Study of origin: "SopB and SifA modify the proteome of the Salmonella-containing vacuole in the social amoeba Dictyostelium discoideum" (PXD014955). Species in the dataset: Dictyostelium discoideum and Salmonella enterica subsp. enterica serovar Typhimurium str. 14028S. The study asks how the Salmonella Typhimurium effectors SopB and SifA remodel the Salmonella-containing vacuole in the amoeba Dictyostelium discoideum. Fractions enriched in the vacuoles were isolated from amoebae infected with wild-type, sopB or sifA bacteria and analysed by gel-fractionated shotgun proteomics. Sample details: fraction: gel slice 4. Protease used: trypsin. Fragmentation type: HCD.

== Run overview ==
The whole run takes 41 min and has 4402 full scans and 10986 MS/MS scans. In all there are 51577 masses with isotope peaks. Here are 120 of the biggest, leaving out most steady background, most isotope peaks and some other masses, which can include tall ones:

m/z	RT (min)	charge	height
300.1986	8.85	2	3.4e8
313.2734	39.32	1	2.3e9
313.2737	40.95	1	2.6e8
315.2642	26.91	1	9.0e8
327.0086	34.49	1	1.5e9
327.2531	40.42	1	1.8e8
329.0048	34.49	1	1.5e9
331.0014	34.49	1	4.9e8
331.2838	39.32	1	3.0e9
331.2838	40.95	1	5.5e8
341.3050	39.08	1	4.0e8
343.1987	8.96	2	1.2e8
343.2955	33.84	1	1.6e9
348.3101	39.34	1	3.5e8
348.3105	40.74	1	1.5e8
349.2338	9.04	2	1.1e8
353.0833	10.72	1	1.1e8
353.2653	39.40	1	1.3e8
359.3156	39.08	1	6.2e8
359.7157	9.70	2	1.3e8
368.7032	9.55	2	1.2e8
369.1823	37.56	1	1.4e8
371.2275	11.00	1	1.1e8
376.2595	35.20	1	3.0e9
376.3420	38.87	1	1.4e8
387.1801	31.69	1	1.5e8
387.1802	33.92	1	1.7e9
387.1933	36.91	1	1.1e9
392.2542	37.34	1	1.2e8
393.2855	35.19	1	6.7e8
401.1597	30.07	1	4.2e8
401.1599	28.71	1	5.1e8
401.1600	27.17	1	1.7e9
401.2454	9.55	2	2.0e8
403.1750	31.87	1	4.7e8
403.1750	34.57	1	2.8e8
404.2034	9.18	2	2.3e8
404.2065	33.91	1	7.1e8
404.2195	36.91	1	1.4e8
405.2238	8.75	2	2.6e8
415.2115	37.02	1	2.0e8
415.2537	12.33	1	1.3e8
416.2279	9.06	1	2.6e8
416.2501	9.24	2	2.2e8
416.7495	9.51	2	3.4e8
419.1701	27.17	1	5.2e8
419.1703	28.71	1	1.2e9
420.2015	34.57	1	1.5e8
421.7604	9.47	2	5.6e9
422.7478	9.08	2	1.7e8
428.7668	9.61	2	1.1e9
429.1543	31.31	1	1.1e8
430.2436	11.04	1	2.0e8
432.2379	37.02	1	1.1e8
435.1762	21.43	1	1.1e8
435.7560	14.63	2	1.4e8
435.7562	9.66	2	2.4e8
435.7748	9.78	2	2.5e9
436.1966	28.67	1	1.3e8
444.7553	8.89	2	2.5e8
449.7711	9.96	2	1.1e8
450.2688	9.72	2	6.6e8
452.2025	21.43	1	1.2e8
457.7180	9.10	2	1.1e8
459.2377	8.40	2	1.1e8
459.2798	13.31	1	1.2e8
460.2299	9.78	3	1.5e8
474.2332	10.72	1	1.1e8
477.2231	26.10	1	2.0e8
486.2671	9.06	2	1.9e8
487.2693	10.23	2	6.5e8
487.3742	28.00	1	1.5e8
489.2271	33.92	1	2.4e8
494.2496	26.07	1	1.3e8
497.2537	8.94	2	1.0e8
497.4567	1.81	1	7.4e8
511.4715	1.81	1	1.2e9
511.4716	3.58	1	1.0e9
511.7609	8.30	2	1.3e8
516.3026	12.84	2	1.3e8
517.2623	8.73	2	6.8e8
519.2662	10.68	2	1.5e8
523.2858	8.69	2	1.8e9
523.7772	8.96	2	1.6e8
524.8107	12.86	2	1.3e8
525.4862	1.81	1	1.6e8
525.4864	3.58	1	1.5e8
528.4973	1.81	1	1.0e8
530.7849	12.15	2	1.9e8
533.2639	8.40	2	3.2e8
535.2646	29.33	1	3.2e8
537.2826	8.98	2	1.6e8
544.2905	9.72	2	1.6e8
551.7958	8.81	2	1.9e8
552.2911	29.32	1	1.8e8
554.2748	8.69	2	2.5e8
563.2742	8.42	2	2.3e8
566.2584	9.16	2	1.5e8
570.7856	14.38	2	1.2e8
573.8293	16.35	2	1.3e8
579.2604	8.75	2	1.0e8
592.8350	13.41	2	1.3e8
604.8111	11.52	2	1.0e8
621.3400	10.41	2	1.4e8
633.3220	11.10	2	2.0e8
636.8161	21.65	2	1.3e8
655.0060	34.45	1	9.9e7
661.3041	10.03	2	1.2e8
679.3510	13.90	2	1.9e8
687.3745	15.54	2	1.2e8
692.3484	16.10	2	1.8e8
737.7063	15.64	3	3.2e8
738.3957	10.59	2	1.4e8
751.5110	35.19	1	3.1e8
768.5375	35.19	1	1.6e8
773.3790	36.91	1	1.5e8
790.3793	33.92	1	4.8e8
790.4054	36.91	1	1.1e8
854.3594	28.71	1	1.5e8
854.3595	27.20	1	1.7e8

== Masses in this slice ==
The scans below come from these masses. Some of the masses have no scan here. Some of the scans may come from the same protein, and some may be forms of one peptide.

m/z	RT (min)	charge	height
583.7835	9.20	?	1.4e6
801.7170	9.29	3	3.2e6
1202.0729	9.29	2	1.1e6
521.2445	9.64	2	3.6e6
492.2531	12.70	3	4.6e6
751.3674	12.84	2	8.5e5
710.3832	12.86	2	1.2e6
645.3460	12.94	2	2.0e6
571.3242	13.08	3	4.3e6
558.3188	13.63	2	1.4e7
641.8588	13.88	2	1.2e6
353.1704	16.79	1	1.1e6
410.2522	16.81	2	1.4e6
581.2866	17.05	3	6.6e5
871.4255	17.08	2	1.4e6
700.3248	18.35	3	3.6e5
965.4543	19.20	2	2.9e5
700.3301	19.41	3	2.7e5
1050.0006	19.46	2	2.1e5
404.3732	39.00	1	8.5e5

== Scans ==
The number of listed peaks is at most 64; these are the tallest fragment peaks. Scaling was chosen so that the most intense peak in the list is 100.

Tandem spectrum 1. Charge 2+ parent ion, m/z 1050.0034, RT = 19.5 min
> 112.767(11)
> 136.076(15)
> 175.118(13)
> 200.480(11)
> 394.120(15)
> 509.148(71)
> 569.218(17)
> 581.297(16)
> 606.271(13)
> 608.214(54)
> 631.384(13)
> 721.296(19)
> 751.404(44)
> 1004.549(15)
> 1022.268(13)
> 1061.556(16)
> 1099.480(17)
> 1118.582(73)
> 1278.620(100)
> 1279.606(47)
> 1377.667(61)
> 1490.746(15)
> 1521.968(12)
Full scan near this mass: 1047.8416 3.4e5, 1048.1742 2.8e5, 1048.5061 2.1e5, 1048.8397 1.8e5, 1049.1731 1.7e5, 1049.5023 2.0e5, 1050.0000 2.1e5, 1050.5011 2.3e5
Explained peaks: 175.118 = y1+ +R; 581.297 = y5+; 751.404 = y7+ +GL; 1004.549 = y10+ +GPV; 1061.556 = y11+ +G; 1118.582 = y12+ +G; 1278.620 = y13+ +C(+57.02); 1377.667 = y14+ +V; 1490.746 = y15+ +I; 394.120 = b3+ +DDY; 509.148 = b4+ +D; 608.214 = b5+ +V; 721.296 = b6+ +I; 136.076 = Imm-Y
Likeliest peptide: DDYDVIVC(+57.02)GGGPVGLATAYR at M+1
P(correct): 0.99

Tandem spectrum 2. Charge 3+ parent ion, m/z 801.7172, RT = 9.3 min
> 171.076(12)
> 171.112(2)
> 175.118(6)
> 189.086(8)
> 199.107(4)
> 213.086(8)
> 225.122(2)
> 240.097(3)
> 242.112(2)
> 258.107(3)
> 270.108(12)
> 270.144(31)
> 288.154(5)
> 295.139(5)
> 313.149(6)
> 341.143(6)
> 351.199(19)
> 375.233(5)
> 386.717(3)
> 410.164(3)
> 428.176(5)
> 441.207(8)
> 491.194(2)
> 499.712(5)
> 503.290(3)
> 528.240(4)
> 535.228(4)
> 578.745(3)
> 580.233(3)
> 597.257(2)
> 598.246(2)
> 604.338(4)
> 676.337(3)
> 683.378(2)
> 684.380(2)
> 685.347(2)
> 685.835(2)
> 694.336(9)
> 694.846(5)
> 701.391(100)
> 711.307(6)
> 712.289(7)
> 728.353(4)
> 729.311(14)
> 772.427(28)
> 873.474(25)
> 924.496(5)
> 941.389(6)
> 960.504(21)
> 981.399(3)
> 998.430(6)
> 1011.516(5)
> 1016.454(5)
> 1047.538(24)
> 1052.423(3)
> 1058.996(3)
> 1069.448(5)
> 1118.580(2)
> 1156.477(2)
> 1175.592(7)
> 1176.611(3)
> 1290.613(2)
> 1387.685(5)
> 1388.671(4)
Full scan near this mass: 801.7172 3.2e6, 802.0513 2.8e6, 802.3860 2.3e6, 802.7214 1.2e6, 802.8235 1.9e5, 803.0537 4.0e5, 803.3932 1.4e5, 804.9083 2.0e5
Explained peaks: 175.118 = y1+ +R; 375.233 = y3+ +SL; 503.290 = y4+ +Q; 604.338 = y5+ +T; 701.391 = y6+ +P; 351.199 = y6++; 772.427 = y7+ +A; 386.717 = y7++; 873.474 = y8+ +T; 960.504 = y9+ +S; 1047.538 = y10+ +S; 1118.580 = y11+ +A; 1175.592 = y12+ +G; 1290.613 = y13+ +D; 1387.685 = y14+ +P; 694.336 = y14++; 189.086 = b2+ +ST; 288.154 = b3+ +V; 728.353 = b7+; 1016.454 = b10+ +SSN; 683.378 = y6-H2O+; 171.076 = b2-H2O+; 270.144 = b3-H2O+; 171.112 = int. PT-CO; 199.107 = int. PT; 213.086 = int. PD; 270.108 = int. PDG; 295.139 = int. PTN-H2O; 313.149 = int. PTN; 341.143 = int. PDGA; 428.176 = int. PDGAS; 441.207 = int. PTNQ; 528.240 = int. PTNQS
Likeliest peptide: STVPTNQSSNPDGASSTAPTQSLR
P(correct): 0.99

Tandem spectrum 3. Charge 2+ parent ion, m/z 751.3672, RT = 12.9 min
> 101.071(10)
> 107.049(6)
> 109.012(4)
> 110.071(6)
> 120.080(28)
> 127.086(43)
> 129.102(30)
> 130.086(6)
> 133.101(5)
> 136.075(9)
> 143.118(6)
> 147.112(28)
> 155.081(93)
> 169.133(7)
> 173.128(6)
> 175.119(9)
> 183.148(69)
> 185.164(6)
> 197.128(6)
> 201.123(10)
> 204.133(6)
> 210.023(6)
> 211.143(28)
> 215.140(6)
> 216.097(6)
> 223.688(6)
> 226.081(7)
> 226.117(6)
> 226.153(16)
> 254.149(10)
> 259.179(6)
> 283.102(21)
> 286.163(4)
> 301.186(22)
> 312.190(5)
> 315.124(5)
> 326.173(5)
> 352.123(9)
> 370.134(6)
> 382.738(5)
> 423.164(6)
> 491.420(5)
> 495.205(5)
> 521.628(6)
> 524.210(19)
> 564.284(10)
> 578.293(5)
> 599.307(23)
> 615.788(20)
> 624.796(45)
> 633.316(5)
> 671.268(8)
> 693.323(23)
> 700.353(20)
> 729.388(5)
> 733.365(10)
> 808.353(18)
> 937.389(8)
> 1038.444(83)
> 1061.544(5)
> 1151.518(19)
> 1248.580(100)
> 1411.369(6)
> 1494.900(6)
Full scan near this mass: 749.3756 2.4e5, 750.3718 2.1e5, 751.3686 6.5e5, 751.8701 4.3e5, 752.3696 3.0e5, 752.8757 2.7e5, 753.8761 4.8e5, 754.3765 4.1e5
Explained peaks: 175.119 = y1+ +R; 564.284 = y4+ +FNQ; 693.323 = y5+ +E; 808.353 = y6+ +D; 937.389 = y7+ +E; 1038.444 = y8+ +T; 1151.518 = y9+ +I; 1248.580 = y10+ +P; 624.796 = y10++; 155.081 = b2+ +GP; 254.149 = b3+ +V; 615.788 = y10-H2O++; 127.086 = a2+; 226.153 = a3+; 169.133 = int. PV-CO; 183.148 = int. PI-CO; 197.128 = int. PV; 211.143 = int. PI; 215.140 = int. IT; 312.190 = int. PIT; 101.071 = Imm-Q; 120.080 = Imm-F
Likeliest peptide: GPVPITEDEFNQR
P(correct): 0.99

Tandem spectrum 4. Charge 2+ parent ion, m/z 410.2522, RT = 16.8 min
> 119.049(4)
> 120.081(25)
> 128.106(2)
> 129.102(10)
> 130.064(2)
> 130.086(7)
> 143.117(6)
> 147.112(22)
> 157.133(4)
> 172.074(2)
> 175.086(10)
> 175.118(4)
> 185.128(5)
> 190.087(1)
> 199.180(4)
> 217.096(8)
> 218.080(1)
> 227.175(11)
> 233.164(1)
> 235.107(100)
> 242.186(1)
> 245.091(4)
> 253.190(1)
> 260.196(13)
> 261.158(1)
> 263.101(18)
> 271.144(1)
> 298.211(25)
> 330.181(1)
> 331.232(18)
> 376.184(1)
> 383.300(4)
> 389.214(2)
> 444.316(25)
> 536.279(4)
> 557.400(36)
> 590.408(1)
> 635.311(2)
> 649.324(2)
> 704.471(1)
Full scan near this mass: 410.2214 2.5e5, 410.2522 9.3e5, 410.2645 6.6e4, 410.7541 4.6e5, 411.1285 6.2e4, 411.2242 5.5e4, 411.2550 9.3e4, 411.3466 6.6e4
Explained peaks: 147.112 = y1+ +K; 260.196 = y2+ +I; 331.232 = y3+ +A; 444.316 = y4+ +L; 557.400 = y5+ +L; 704.471 = y6+ +F; 263.101 = b2+ +DF; 376.184 = b3+ +L; 129.102 = y1-H2O+; 130.086 = y1-NH3+; 242.186 = y2-H2O+; 245.091 = b2-H2O+; 235.107 = a2+; 157.133 = int. LA-CO; 185.128 = int. LA; 199.180 = int. LL-CO; 227.175 = int. LL; 233.164 = int. FL-CO; 261.158 = int. FL; 298.211 = int. LLA; 120.081 = Imm-F
Likeliest peptide: DFLLAIK
P(correct): 0.99

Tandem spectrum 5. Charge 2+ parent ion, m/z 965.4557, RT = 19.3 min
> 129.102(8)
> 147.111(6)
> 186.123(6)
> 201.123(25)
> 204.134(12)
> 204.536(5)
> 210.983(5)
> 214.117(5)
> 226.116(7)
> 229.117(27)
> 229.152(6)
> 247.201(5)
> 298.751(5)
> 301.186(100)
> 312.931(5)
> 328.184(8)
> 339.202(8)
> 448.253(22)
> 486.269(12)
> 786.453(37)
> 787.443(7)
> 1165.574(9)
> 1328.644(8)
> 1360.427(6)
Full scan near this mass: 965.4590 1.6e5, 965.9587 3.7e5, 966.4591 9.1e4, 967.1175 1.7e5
Explained peaks: 147.111 = y1+ +K; 204.134 = y2+ +G; 301.186 = y3+ +P; 448.253 = y4+ +F; 786.453 = y7+ +PQL; 1165.574 = y10+ +ESY; 1328.644 = y11+ +Y; 229.117 = b2+ +DL; 328.184 = b3+ +V; 129.102 = y1-H2O+; 186.123 = y2-H2O+; 201.123 = a2+; 214.117 = int. VN; 226.116 = int. PQ; 339.202 = int. PQL; 486.269 = int. PQLF
Likeliest peptide: DLVNC(+57.02)YESYPQLFPGK
P(correct): 0.99

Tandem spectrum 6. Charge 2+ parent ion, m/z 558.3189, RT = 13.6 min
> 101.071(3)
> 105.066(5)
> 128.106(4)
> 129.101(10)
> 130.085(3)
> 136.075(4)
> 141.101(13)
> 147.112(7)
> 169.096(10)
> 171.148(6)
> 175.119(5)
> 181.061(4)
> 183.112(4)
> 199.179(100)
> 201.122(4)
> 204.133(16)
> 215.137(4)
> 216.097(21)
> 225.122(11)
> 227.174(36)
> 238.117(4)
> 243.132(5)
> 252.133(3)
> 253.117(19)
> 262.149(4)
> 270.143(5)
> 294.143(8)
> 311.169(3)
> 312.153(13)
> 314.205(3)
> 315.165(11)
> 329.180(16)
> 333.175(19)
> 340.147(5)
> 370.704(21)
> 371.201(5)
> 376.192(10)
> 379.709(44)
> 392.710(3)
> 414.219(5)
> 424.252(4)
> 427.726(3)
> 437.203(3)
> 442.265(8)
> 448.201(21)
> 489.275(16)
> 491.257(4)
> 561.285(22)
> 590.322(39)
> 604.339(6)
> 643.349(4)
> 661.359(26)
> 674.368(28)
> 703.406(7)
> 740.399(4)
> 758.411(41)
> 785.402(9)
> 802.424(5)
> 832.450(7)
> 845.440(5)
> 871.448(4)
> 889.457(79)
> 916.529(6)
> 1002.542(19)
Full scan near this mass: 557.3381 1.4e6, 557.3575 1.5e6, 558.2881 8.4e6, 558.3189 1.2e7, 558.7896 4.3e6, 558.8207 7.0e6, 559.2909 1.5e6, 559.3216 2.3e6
Explained peaks: 147.112 = y1+ +K; 204.133 = y2+ +G; 333.175 = y3+ +E; 448.201 = y4+ +D; 561.285 = y5+ +L; 674.368 = y6+ +L; 802.424 = y7+ +Q; 889.457 = y8+ +S; 1002.542 = y9+ +L; 227.174 = b2+ +IL; 314.205 = b3+ +S; 442.265 = b4+ +Q; 129.101 = y1-H2O+; 130.085 = y1-NH3+; 315.165 = y3-H2O+; 785.402 = y7-NH3+; 392.710 = y7-H2O++; 871.448 = y8-H2O+; 424.252 = b4-H2O+; 199.179 = a2+; 183.112 = int. LS-H2O; 201.122 = int. LS; 216.097 = int. SQ; 311.169 = int. LSQ-H2O; 329.180 = int. LSQ; 101.071 = Imm-Q
Likeliest peptide: ILSQLLDEGK
P(correct): 0.99

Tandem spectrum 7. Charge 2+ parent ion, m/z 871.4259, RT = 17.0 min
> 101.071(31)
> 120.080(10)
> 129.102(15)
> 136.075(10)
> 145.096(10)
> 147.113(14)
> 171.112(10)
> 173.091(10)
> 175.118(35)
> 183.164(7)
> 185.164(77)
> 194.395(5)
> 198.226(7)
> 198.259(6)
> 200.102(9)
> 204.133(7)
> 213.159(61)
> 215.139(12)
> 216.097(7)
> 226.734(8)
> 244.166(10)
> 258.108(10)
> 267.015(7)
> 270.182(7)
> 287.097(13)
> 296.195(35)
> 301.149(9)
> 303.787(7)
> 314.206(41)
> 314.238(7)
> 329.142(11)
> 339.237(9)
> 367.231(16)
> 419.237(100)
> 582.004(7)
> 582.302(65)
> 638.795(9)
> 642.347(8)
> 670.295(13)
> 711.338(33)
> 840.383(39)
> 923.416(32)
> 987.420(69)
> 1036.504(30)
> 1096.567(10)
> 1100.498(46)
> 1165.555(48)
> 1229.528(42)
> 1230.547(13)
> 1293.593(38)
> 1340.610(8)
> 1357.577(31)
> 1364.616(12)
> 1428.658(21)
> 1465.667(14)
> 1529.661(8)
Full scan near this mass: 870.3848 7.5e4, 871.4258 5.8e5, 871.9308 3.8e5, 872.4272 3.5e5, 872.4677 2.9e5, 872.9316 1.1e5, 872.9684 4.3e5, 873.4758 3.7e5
Explained peaks: 175.118 = y1+ +R; 419.237 = y3+ +PF; 582.302 = y4+ +Y; 711.338 = y5+ +E; 840.383 = y6+ +E; 987.420 = y7+ +M(+15.99); 1100.498 = y8+ +I; 213.159 = b2+ +VL; 314.206 = b3+ +T; 642.347 = b6+ +AQE; 923.416 = y7-CH4SO+; 1036.504 = y8-CH4SO+; 670.295 = y10-H2O++; 296.195 = b3-H2O+; 367.231 = b4-H2O+; 185.164 = a2+; 145.096 = int. TA-CO; 173.091 = int. TA; 200.102 = int. AQ; 215.139 = int. LT; 258.108 = int. QE; 301.149 = int. TAQ; 329.142 = int. AQE; 101.071 = Imm-Q; 120.080 = Imm-F; 136.075 = Imm-Y
Likeliest peptide: VLTAQEIM(+15.99)EEYPFR
P(correct): 0.99

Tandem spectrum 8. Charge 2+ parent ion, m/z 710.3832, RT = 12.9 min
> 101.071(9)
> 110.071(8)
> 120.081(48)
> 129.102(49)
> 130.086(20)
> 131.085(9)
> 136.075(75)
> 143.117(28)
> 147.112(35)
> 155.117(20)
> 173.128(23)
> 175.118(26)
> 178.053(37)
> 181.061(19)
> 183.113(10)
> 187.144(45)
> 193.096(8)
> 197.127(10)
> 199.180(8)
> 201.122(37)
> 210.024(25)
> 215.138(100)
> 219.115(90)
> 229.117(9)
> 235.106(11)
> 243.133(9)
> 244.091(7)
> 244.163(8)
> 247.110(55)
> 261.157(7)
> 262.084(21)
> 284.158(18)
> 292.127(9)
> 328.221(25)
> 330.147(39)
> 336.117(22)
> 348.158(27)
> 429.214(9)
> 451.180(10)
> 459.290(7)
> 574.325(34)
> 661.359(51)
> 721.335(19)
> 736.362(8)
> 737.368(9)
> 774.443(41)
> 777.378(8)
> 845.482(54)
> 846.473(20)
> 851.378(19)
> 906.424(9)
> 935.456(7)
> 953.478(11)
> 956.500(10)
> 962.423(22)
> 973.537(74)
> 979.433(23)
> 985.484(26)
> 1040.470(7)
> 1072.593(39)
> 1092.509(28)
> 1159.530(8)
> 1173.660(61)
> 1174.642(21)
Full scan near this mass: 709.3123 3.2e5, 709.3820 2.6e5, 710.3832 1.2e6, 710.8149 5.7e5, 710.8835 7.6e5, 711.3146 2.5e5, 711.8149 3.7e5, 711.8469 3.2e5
Explained peaks: 175.118 = y1+ +R; 574.325 = y6+; 661.359 = y7+ +S; 774.443 = y8+ +L; 845.482 = y9+ +A; 973.537 = y10+ +Q; 1072.593 = y11+ +V; 1173.660 = y12+ +T; 247.110 = b2+ +M(+15.99)V; 348.158 = b3+ +T; 956.500 = y10-NH3+; 183.113 = b2-CH4SO+; 284.158 = b3-CH4SO+; 330.147 = b3-H2O+; 429.214 = b4-H2O+; 219.115 = a2+; 101.071 = Imm-Q
Likeliest peptide: M(+15.99)VTVQALSGTGALR
P(correct): 0.99

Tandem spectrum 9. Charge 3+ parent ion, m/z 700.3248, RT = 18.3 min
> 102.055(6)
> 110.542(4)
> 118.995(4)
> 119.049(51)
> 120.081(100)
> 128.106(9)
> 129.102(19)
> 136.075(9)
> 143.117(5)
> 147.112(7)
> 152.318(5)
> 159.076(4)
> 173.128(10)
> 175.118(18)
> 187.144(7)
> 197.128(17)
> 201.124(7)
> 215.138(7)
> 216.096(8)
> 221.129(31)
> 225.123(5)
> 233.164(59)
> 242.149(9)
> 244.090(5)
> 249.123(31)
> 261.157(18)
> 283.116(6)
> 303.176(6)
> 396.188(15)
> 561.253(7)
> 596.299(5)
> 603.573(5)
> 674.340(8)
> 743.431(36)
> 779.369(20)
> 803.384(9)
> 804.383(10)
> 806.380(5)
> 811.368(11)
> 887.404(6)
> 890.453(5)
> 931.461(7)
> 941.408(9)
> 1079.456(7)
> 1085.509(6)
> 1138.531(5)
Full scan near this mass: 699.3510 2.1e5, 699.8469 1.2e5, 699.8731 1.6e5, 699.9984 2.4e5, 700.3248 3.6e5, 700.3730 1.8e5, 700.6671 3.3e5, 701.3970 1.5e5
Explained peaks: nothing assigned
Likeliest peptide: no confident match

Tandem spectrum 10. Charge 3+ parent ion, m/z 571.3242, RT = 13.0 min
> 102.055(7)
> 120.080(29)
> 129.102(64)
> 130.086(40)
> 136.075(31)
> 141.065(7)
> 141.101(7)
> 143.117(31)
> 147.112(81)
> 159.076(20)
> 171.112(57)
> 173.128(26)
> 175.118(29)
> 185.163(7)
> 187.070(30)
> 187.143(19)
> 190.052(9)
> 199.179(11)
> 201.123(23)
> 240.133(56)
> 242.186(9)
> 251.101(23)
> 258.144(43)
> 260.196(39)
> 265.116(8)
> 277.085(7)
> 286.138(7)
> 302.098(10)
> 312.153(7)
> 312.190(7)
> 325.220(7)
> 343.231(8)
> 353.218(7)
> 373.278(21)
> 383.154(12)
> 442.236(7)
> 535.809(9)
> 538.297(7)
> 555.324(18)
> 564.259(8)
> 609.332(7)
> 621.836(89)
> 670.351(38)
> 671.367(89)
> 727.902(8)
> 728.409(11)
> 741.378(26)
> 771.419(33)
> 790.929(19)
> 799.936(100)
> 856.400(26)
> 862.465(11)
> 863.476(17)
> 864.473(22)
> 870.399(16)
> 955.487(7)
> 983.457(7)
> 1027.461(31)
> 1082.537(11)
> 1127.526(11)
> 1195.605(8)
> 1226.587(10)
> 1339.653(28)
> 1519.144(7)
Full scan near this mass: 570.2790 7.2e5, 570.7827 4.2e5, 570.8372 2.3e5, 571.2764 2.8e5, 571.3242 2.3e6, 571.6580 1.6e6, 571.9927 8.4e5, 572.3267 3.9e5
Explained peaks: 147.112 = y1+ +K; 260.196 = y2+ +I; 373.278 = y3+ +L; 187.143 = y3++; 535.809 = y9++; 621.836 = y11++ +GD; 671.367 = y12++ +V; 727.902 = y13++ +L; 771.419 = y14++ +S; 799.936 = y15++ +G; 171.112 = b2+ +IG; 258.144 = b3+ +S; 670.351 = b13++; 129.102 = y1-H2O+; 130.086 = y1-NH3+; 242.186 = y2-H2O+; 790.929 = y15-H2O++; 240.133 = b3-H2O+; 353.218 = b4-H2O+; 143.117 = a2+; 173.128 = int. SL-CO; 201.123 = int. SL; 102.055 = Imm-E; 728.409 = y13++ 13C
Likeliest peptide: IGSLVGDRPSEEVLIK
P(correct): 0.99

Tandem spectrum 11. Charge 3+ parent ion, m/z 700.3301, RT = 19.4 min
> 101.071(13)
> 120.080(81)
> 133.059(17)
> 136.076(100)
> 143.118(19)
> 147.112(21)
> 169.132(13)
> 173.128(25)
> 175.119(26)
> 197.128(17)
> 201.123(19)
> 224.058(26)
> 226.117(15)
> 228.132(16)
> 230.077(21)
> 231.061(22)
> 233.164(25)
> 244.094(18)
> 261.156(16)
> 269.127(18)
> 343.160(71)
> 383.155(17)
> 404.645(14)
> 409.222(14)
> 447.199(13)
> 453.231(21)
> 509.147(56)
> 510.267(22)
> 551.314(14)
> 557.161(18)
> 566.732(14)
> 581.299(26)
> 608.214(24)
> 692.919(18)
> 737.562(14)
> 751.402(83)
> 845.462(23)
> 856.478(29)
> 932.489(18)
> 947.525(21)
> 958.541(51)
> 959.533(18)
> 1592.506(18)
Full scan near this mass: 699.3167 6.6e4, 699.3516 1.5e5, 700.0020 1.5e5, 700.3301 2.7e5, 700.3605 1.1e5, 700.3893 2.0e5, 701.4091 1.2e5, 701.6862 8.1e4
Explained peaks: 175.119 = y1+ +R; 409.222 = y3+ +AY; 510.267 = y4+ +T; 581.299 = y5+ +A; 751.402 = y7+ +GL; 947.525 = y9+ +PV; 231.061 = b2+ +DD; 509.147 = b4+ +YD; 608.214 = b5+ +V; 136.076 = Imm-Y
Likeliest peptide: DDYDVIVC(+57.02)GGGPVGLATAYR at M+1
P(correct): 0.90

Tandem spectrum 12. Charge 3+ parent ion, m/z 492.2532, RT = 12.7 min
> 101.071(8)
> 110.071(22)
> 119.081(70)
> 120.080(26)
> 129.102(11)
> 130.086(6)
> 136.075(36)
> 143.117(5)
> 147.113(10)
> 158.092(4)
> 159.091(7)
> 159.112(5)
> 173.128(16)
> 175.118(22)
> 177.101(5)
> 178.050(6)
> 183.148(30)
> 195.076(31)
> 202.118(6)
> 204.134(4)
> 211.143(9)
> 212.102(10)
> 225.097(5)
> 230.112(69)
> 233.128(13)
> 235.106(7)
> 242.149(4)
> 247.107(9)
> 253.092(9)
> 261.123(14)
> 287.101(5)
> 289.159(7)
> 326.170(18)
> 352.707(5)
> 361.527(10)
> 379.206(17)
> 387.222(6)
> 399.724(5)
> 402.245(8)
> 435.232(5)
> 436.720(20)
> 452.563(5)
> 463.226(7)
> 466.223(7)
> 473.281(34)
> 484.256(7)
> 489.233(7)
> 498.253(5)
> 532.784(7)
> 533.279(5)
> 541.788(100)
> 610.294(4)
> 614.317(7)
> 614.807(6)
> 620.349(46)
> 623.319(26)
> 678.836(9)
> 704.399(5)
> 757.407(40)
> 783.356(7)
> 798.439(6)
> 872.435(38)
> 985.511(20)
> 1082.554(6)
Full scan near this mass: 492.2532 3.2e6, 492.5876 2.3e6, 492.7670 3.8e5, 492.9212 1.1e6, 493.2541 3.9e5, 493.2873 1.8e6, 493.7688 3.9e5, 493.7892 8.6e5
Explained peaks: 175.118 = y1+ +R; 289.159 = y2+ +N; 402.245 = y3+ +L; 473.281 = y4+ +A; 620.349 = y5+ +F; 757.407 = y6+ +H; 379.206 = y6++; 872.435 = y7+ +D; 436.720 = y7++; 985.511 = y8+ +I; 541.788 = y9++ +P; 361.527 = y9+++; 623.319 = y10++ +Y; 230.112 = b2+ +TQ; 158.092 = y1-NH3+; 484.256 = y8-H2O++; 532.784 = y9-H2O++; 533.279 = y9-NH3++; 614.317 = y10-H2O++; 614.807 = y10-NH3++; 678.836 = y11-NH3++; 212.102 = b2-H2O+; 202.118 = a2+; 183.148 = int. PI-CO; 211.143 = int. PI; 225.097 = int. DH-CO; 233.128 = int. YP-CO; 253.092 = int. DH; 261.123 = int. YP; 326.170 = int. PID; 463.226 = int. PIDH; 489.233 = int. YPID; 610.294 = int. PIDHF; 101.071 = Imm-Q; 110.071 = Imm-H; 120.080 = Imm-F; 136.075 = Imm-Y
Likeliest peptide: TQYPIDHFALNR
P(correct): 0.99

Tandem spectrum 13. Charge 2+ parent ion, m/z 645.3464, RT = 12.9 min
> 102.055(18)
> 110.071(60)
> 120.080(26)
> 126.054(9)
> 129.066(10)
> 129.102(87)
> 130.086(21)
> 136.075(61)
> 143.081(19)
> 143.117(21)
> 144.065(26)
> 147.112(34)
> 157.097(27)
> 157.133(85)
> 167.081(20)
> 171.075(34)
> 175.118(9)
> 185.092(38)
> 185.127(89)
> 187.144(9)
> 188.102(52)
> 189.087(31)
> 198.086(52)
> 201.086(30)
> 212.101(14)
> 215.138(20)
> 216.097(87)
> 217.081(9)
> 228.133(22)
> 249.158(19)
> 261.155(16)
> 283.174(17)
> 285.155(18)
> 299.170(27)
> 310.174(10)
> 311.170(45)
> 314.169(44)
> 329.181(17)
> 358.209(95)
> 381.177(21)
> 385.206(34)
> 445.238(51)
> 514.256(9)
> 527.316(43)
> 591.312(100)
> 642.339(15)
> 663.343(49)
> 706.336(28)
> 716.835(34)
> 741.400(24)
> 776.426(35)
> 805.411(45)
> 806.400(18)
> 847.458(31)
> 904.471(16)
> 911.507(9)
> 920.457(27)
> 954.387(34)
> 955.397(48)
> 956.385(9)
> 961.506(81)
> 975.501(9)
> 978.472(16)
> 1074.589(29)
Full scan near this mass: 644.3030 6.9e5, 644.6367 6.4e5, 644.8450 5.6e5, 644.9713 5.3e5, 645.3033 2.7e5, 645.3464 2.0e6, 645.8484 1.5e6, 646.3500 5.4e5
Explained peaks: 147.112 = y1+ +K; 261.155 = y2+ +N; 358.209 = y3+ +P; 445.238 = y4+ +S; 663.343 = y6+ +AF; 776.426 = y7+ +L; 847.458 = y8+ +A; 961.506 = y9+ +N; 1074.589 = y10+ +I; 216.097 = b2+ +NT; 329.181 = b3+ +I; 514.256 = b5+ +NA; 129.102 = y1-H2O+; 130.086 = y1-NH3+; 198.086 = b2-H2O+; 311.170 = b3-H2O+; 188.102 = a2+; 299.170 = int. INA; 120.080 = Imm-F
Likeliest peptide: NTINALAFSPNK
P(correct): 0.99
Probable co-eluting peptide: ALEAVVNPIM(+15.99)SK (2+, m/z 644.35): 185.127 = b2+; 314.169 = b3+; 381.177 = y3+; 385.206 = b4+; 591.312 = y5+

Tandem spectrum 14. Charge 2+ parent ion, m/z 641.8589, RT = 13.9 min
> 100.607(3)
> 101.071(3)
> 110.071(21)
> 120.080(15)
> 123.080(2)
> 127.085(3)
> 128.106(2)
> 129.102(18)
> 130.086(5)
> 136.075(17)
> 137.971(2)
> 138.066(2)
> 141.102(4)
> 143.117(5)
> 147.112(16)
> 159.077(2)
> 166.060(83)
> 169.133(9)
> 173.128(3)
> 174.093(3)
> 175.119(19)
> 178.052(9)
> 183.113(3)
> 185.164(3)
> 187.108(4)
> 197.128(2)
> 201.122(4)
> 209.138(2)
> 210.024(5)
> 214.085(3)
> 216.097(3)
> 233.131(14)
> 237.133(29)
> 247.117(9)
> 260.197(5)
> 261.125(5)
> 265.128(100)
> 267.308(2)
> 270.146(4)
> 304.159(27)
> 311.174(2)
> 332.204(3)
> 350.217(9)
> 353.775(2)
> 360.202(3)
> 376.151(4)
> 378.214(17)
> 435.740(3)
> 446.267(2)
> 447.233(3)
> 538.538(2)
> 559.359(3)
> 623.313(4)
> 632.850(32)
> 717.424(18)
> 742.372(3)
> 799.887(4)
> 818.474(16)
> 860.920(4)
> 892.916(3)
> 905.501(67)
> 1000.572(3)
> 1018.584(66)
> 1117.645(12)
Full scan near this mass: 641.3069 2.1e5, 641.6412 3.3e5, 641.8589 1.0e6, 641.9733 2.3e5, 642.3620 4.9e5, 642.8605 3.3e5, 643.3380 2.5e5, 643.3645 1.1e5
Explained peaks: 175.119 = y1+ +R; 446.267 = y4+ +ASL; 559.359 = y5+ +L; 717.424 = y7+ +GT; 818.474 = y8+ +T; 905.501 = y9+ +S; 1018.584 = y10+ +I; 1117.645 = y11+ +V; 166.060 = b1+ +(+27.99)-H; 265.128 = b2+ +V; 378.214 = b3+ +I; 623.313 = b6+ +STG; 1000.572 = y10-H2O+; 247.117 = b2-H2O+; 360.202 = b3-H2O+; 447.233 = b4-H2O+; 138.066 = a1+; 237.133 = a2+; 350.217 = a3+; 632.850 = p-H2O++; 159.077 = int. TG; 173.128 = int. IS-CO; 183.113 = int. IS-H2O; 201.122 = int. IS; 110.071 = Imm-H
Likeliest peptide: (+27.99)-HVISTGTLASLR
P(correct): 0.85

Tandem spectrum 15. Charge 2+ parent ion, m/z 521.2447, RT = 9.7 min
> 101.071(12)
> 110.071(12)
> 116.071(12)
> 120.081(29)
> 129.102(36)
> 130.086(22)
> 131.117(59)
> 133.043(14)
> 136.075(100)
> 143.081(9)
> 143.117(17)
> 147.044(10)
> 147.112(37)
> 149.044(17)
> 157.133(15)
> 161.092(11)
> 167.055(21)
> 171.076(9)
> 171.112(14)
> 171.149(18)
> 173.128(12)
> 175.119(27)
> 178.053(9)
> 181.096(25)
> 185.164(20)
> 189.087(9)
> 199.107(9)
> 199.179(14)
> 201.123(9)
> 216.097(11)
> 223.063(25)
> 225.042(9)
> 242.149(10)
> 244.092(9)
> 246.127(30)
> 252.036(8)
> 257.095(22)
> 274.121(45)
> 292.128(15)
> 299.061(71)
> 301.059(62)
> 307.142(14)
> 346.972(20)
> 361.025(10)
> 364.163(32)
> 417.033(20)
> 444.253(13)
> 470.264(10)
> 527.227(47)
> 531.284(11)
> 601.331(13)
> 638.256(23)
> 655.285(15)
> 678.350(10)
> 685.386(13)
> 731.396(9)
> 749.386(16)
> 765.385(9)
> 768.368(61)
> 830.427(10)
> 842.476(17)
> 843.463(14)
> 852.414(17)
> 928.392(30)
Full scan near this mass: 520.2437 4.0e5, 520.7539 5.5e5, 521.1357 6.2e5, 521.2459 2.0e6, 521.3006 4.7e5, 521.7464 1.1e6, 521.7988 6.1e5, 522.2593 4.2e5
Explained peaks: 147.112 = y1+ +K; 307.142 = y2+ +C(+57.02); 364.163 = y3+ +G; 527.227 = y4+ +Y; 655.285 = y5+ +Q; 768.368 = y6+ +L; 928.392 = y7+ +C(+57.02); 274.121 = b2+ +LC(+57.02); 129.102 = y1-H2O+; 130.086 = y1-NH3+; 638.256 = y5-NH3+; 246.127 = a2+; 101.071 = Imm-Q; 133.043 = Imm-C(cam); 136.075 = Imm-Y
Likeliest peptide: LC(+57.02)LQYGC(+57.02)K
P(correct): 0.99

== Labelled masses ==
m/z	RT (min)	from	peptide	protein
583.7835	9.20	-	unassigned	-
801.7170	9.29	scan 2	STVPTNQSSNPDGASSTAPTQSLR	DDB_G0291301
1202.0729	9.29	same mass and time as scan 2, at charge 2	STVPTNQSSNPDGASSTAPTQSLR	DDB_G0291301
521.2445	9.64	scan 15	LC(+57.02)LQYGC(+57.02)K	DDB_G0291301
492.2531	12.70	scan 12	TQYPIDHFALNR	DDB_G0291301
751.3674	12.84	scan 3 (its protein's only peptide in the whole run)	GPVPITEDEFNQR	Uncharacterized protein (Q54ST8) (rests on one peptide)
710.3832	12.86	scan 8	M(+15.99)VTVQALSGTGALR	aatB
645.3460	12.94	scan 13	NTINALAFSPNK	gpbB
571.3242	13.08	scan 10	IGSLVGDRPSEEVLIK	DDB_G0291301
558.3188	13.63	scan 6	ILSQLLDEGK	DDB_G0291301
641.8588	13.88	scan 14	(+27.99)-HVISTGTLASLR	DDB_G0291301
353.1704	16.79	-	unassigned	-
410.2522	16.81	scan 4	DFLLAIK	Uncharacterized protein (Q54U24)
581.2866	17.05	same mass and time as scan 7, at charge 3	VLTAQEIM(+15.99)EEYPFR	DDB_G0291301
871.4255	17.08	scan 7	VLTAQEIM(+15.99)EEYPFR	DDB_G0291301
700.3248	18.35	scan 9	unassigned	-
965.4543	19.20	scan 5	DLVNC(+57.02)YESYPQLFPGK	Uncharacterized protein (Q54U24)
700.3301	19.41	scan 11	DDYDVIVC(+57.02)GGGPVGLATAYR at M+1	DDB_G0291301
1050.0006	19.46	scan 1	DDYDVIVC(+57.02)GGGPVGLATAYR at M+1	DDB_G0291301
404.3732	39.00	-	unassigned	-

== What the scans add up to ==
- Scans 1, 2, 6, 7, 10, 11, 12, 14 and 15: 8 peptides of Putative bifunctional amine oxidase DDB_G0291301 (DDB_G0291301, Q54EW2). These scans cover residues 7-26, 127-140, 169-176, 386-407, 445-468, 793-804 and 895-910 of its 1080 residues.
- Scans 4 and 5: 2 peptides of Uncharacterized protein (DDB_G0281351, Q54U24). These scans cover residues 210-225 and 395-401 of its 602 residues.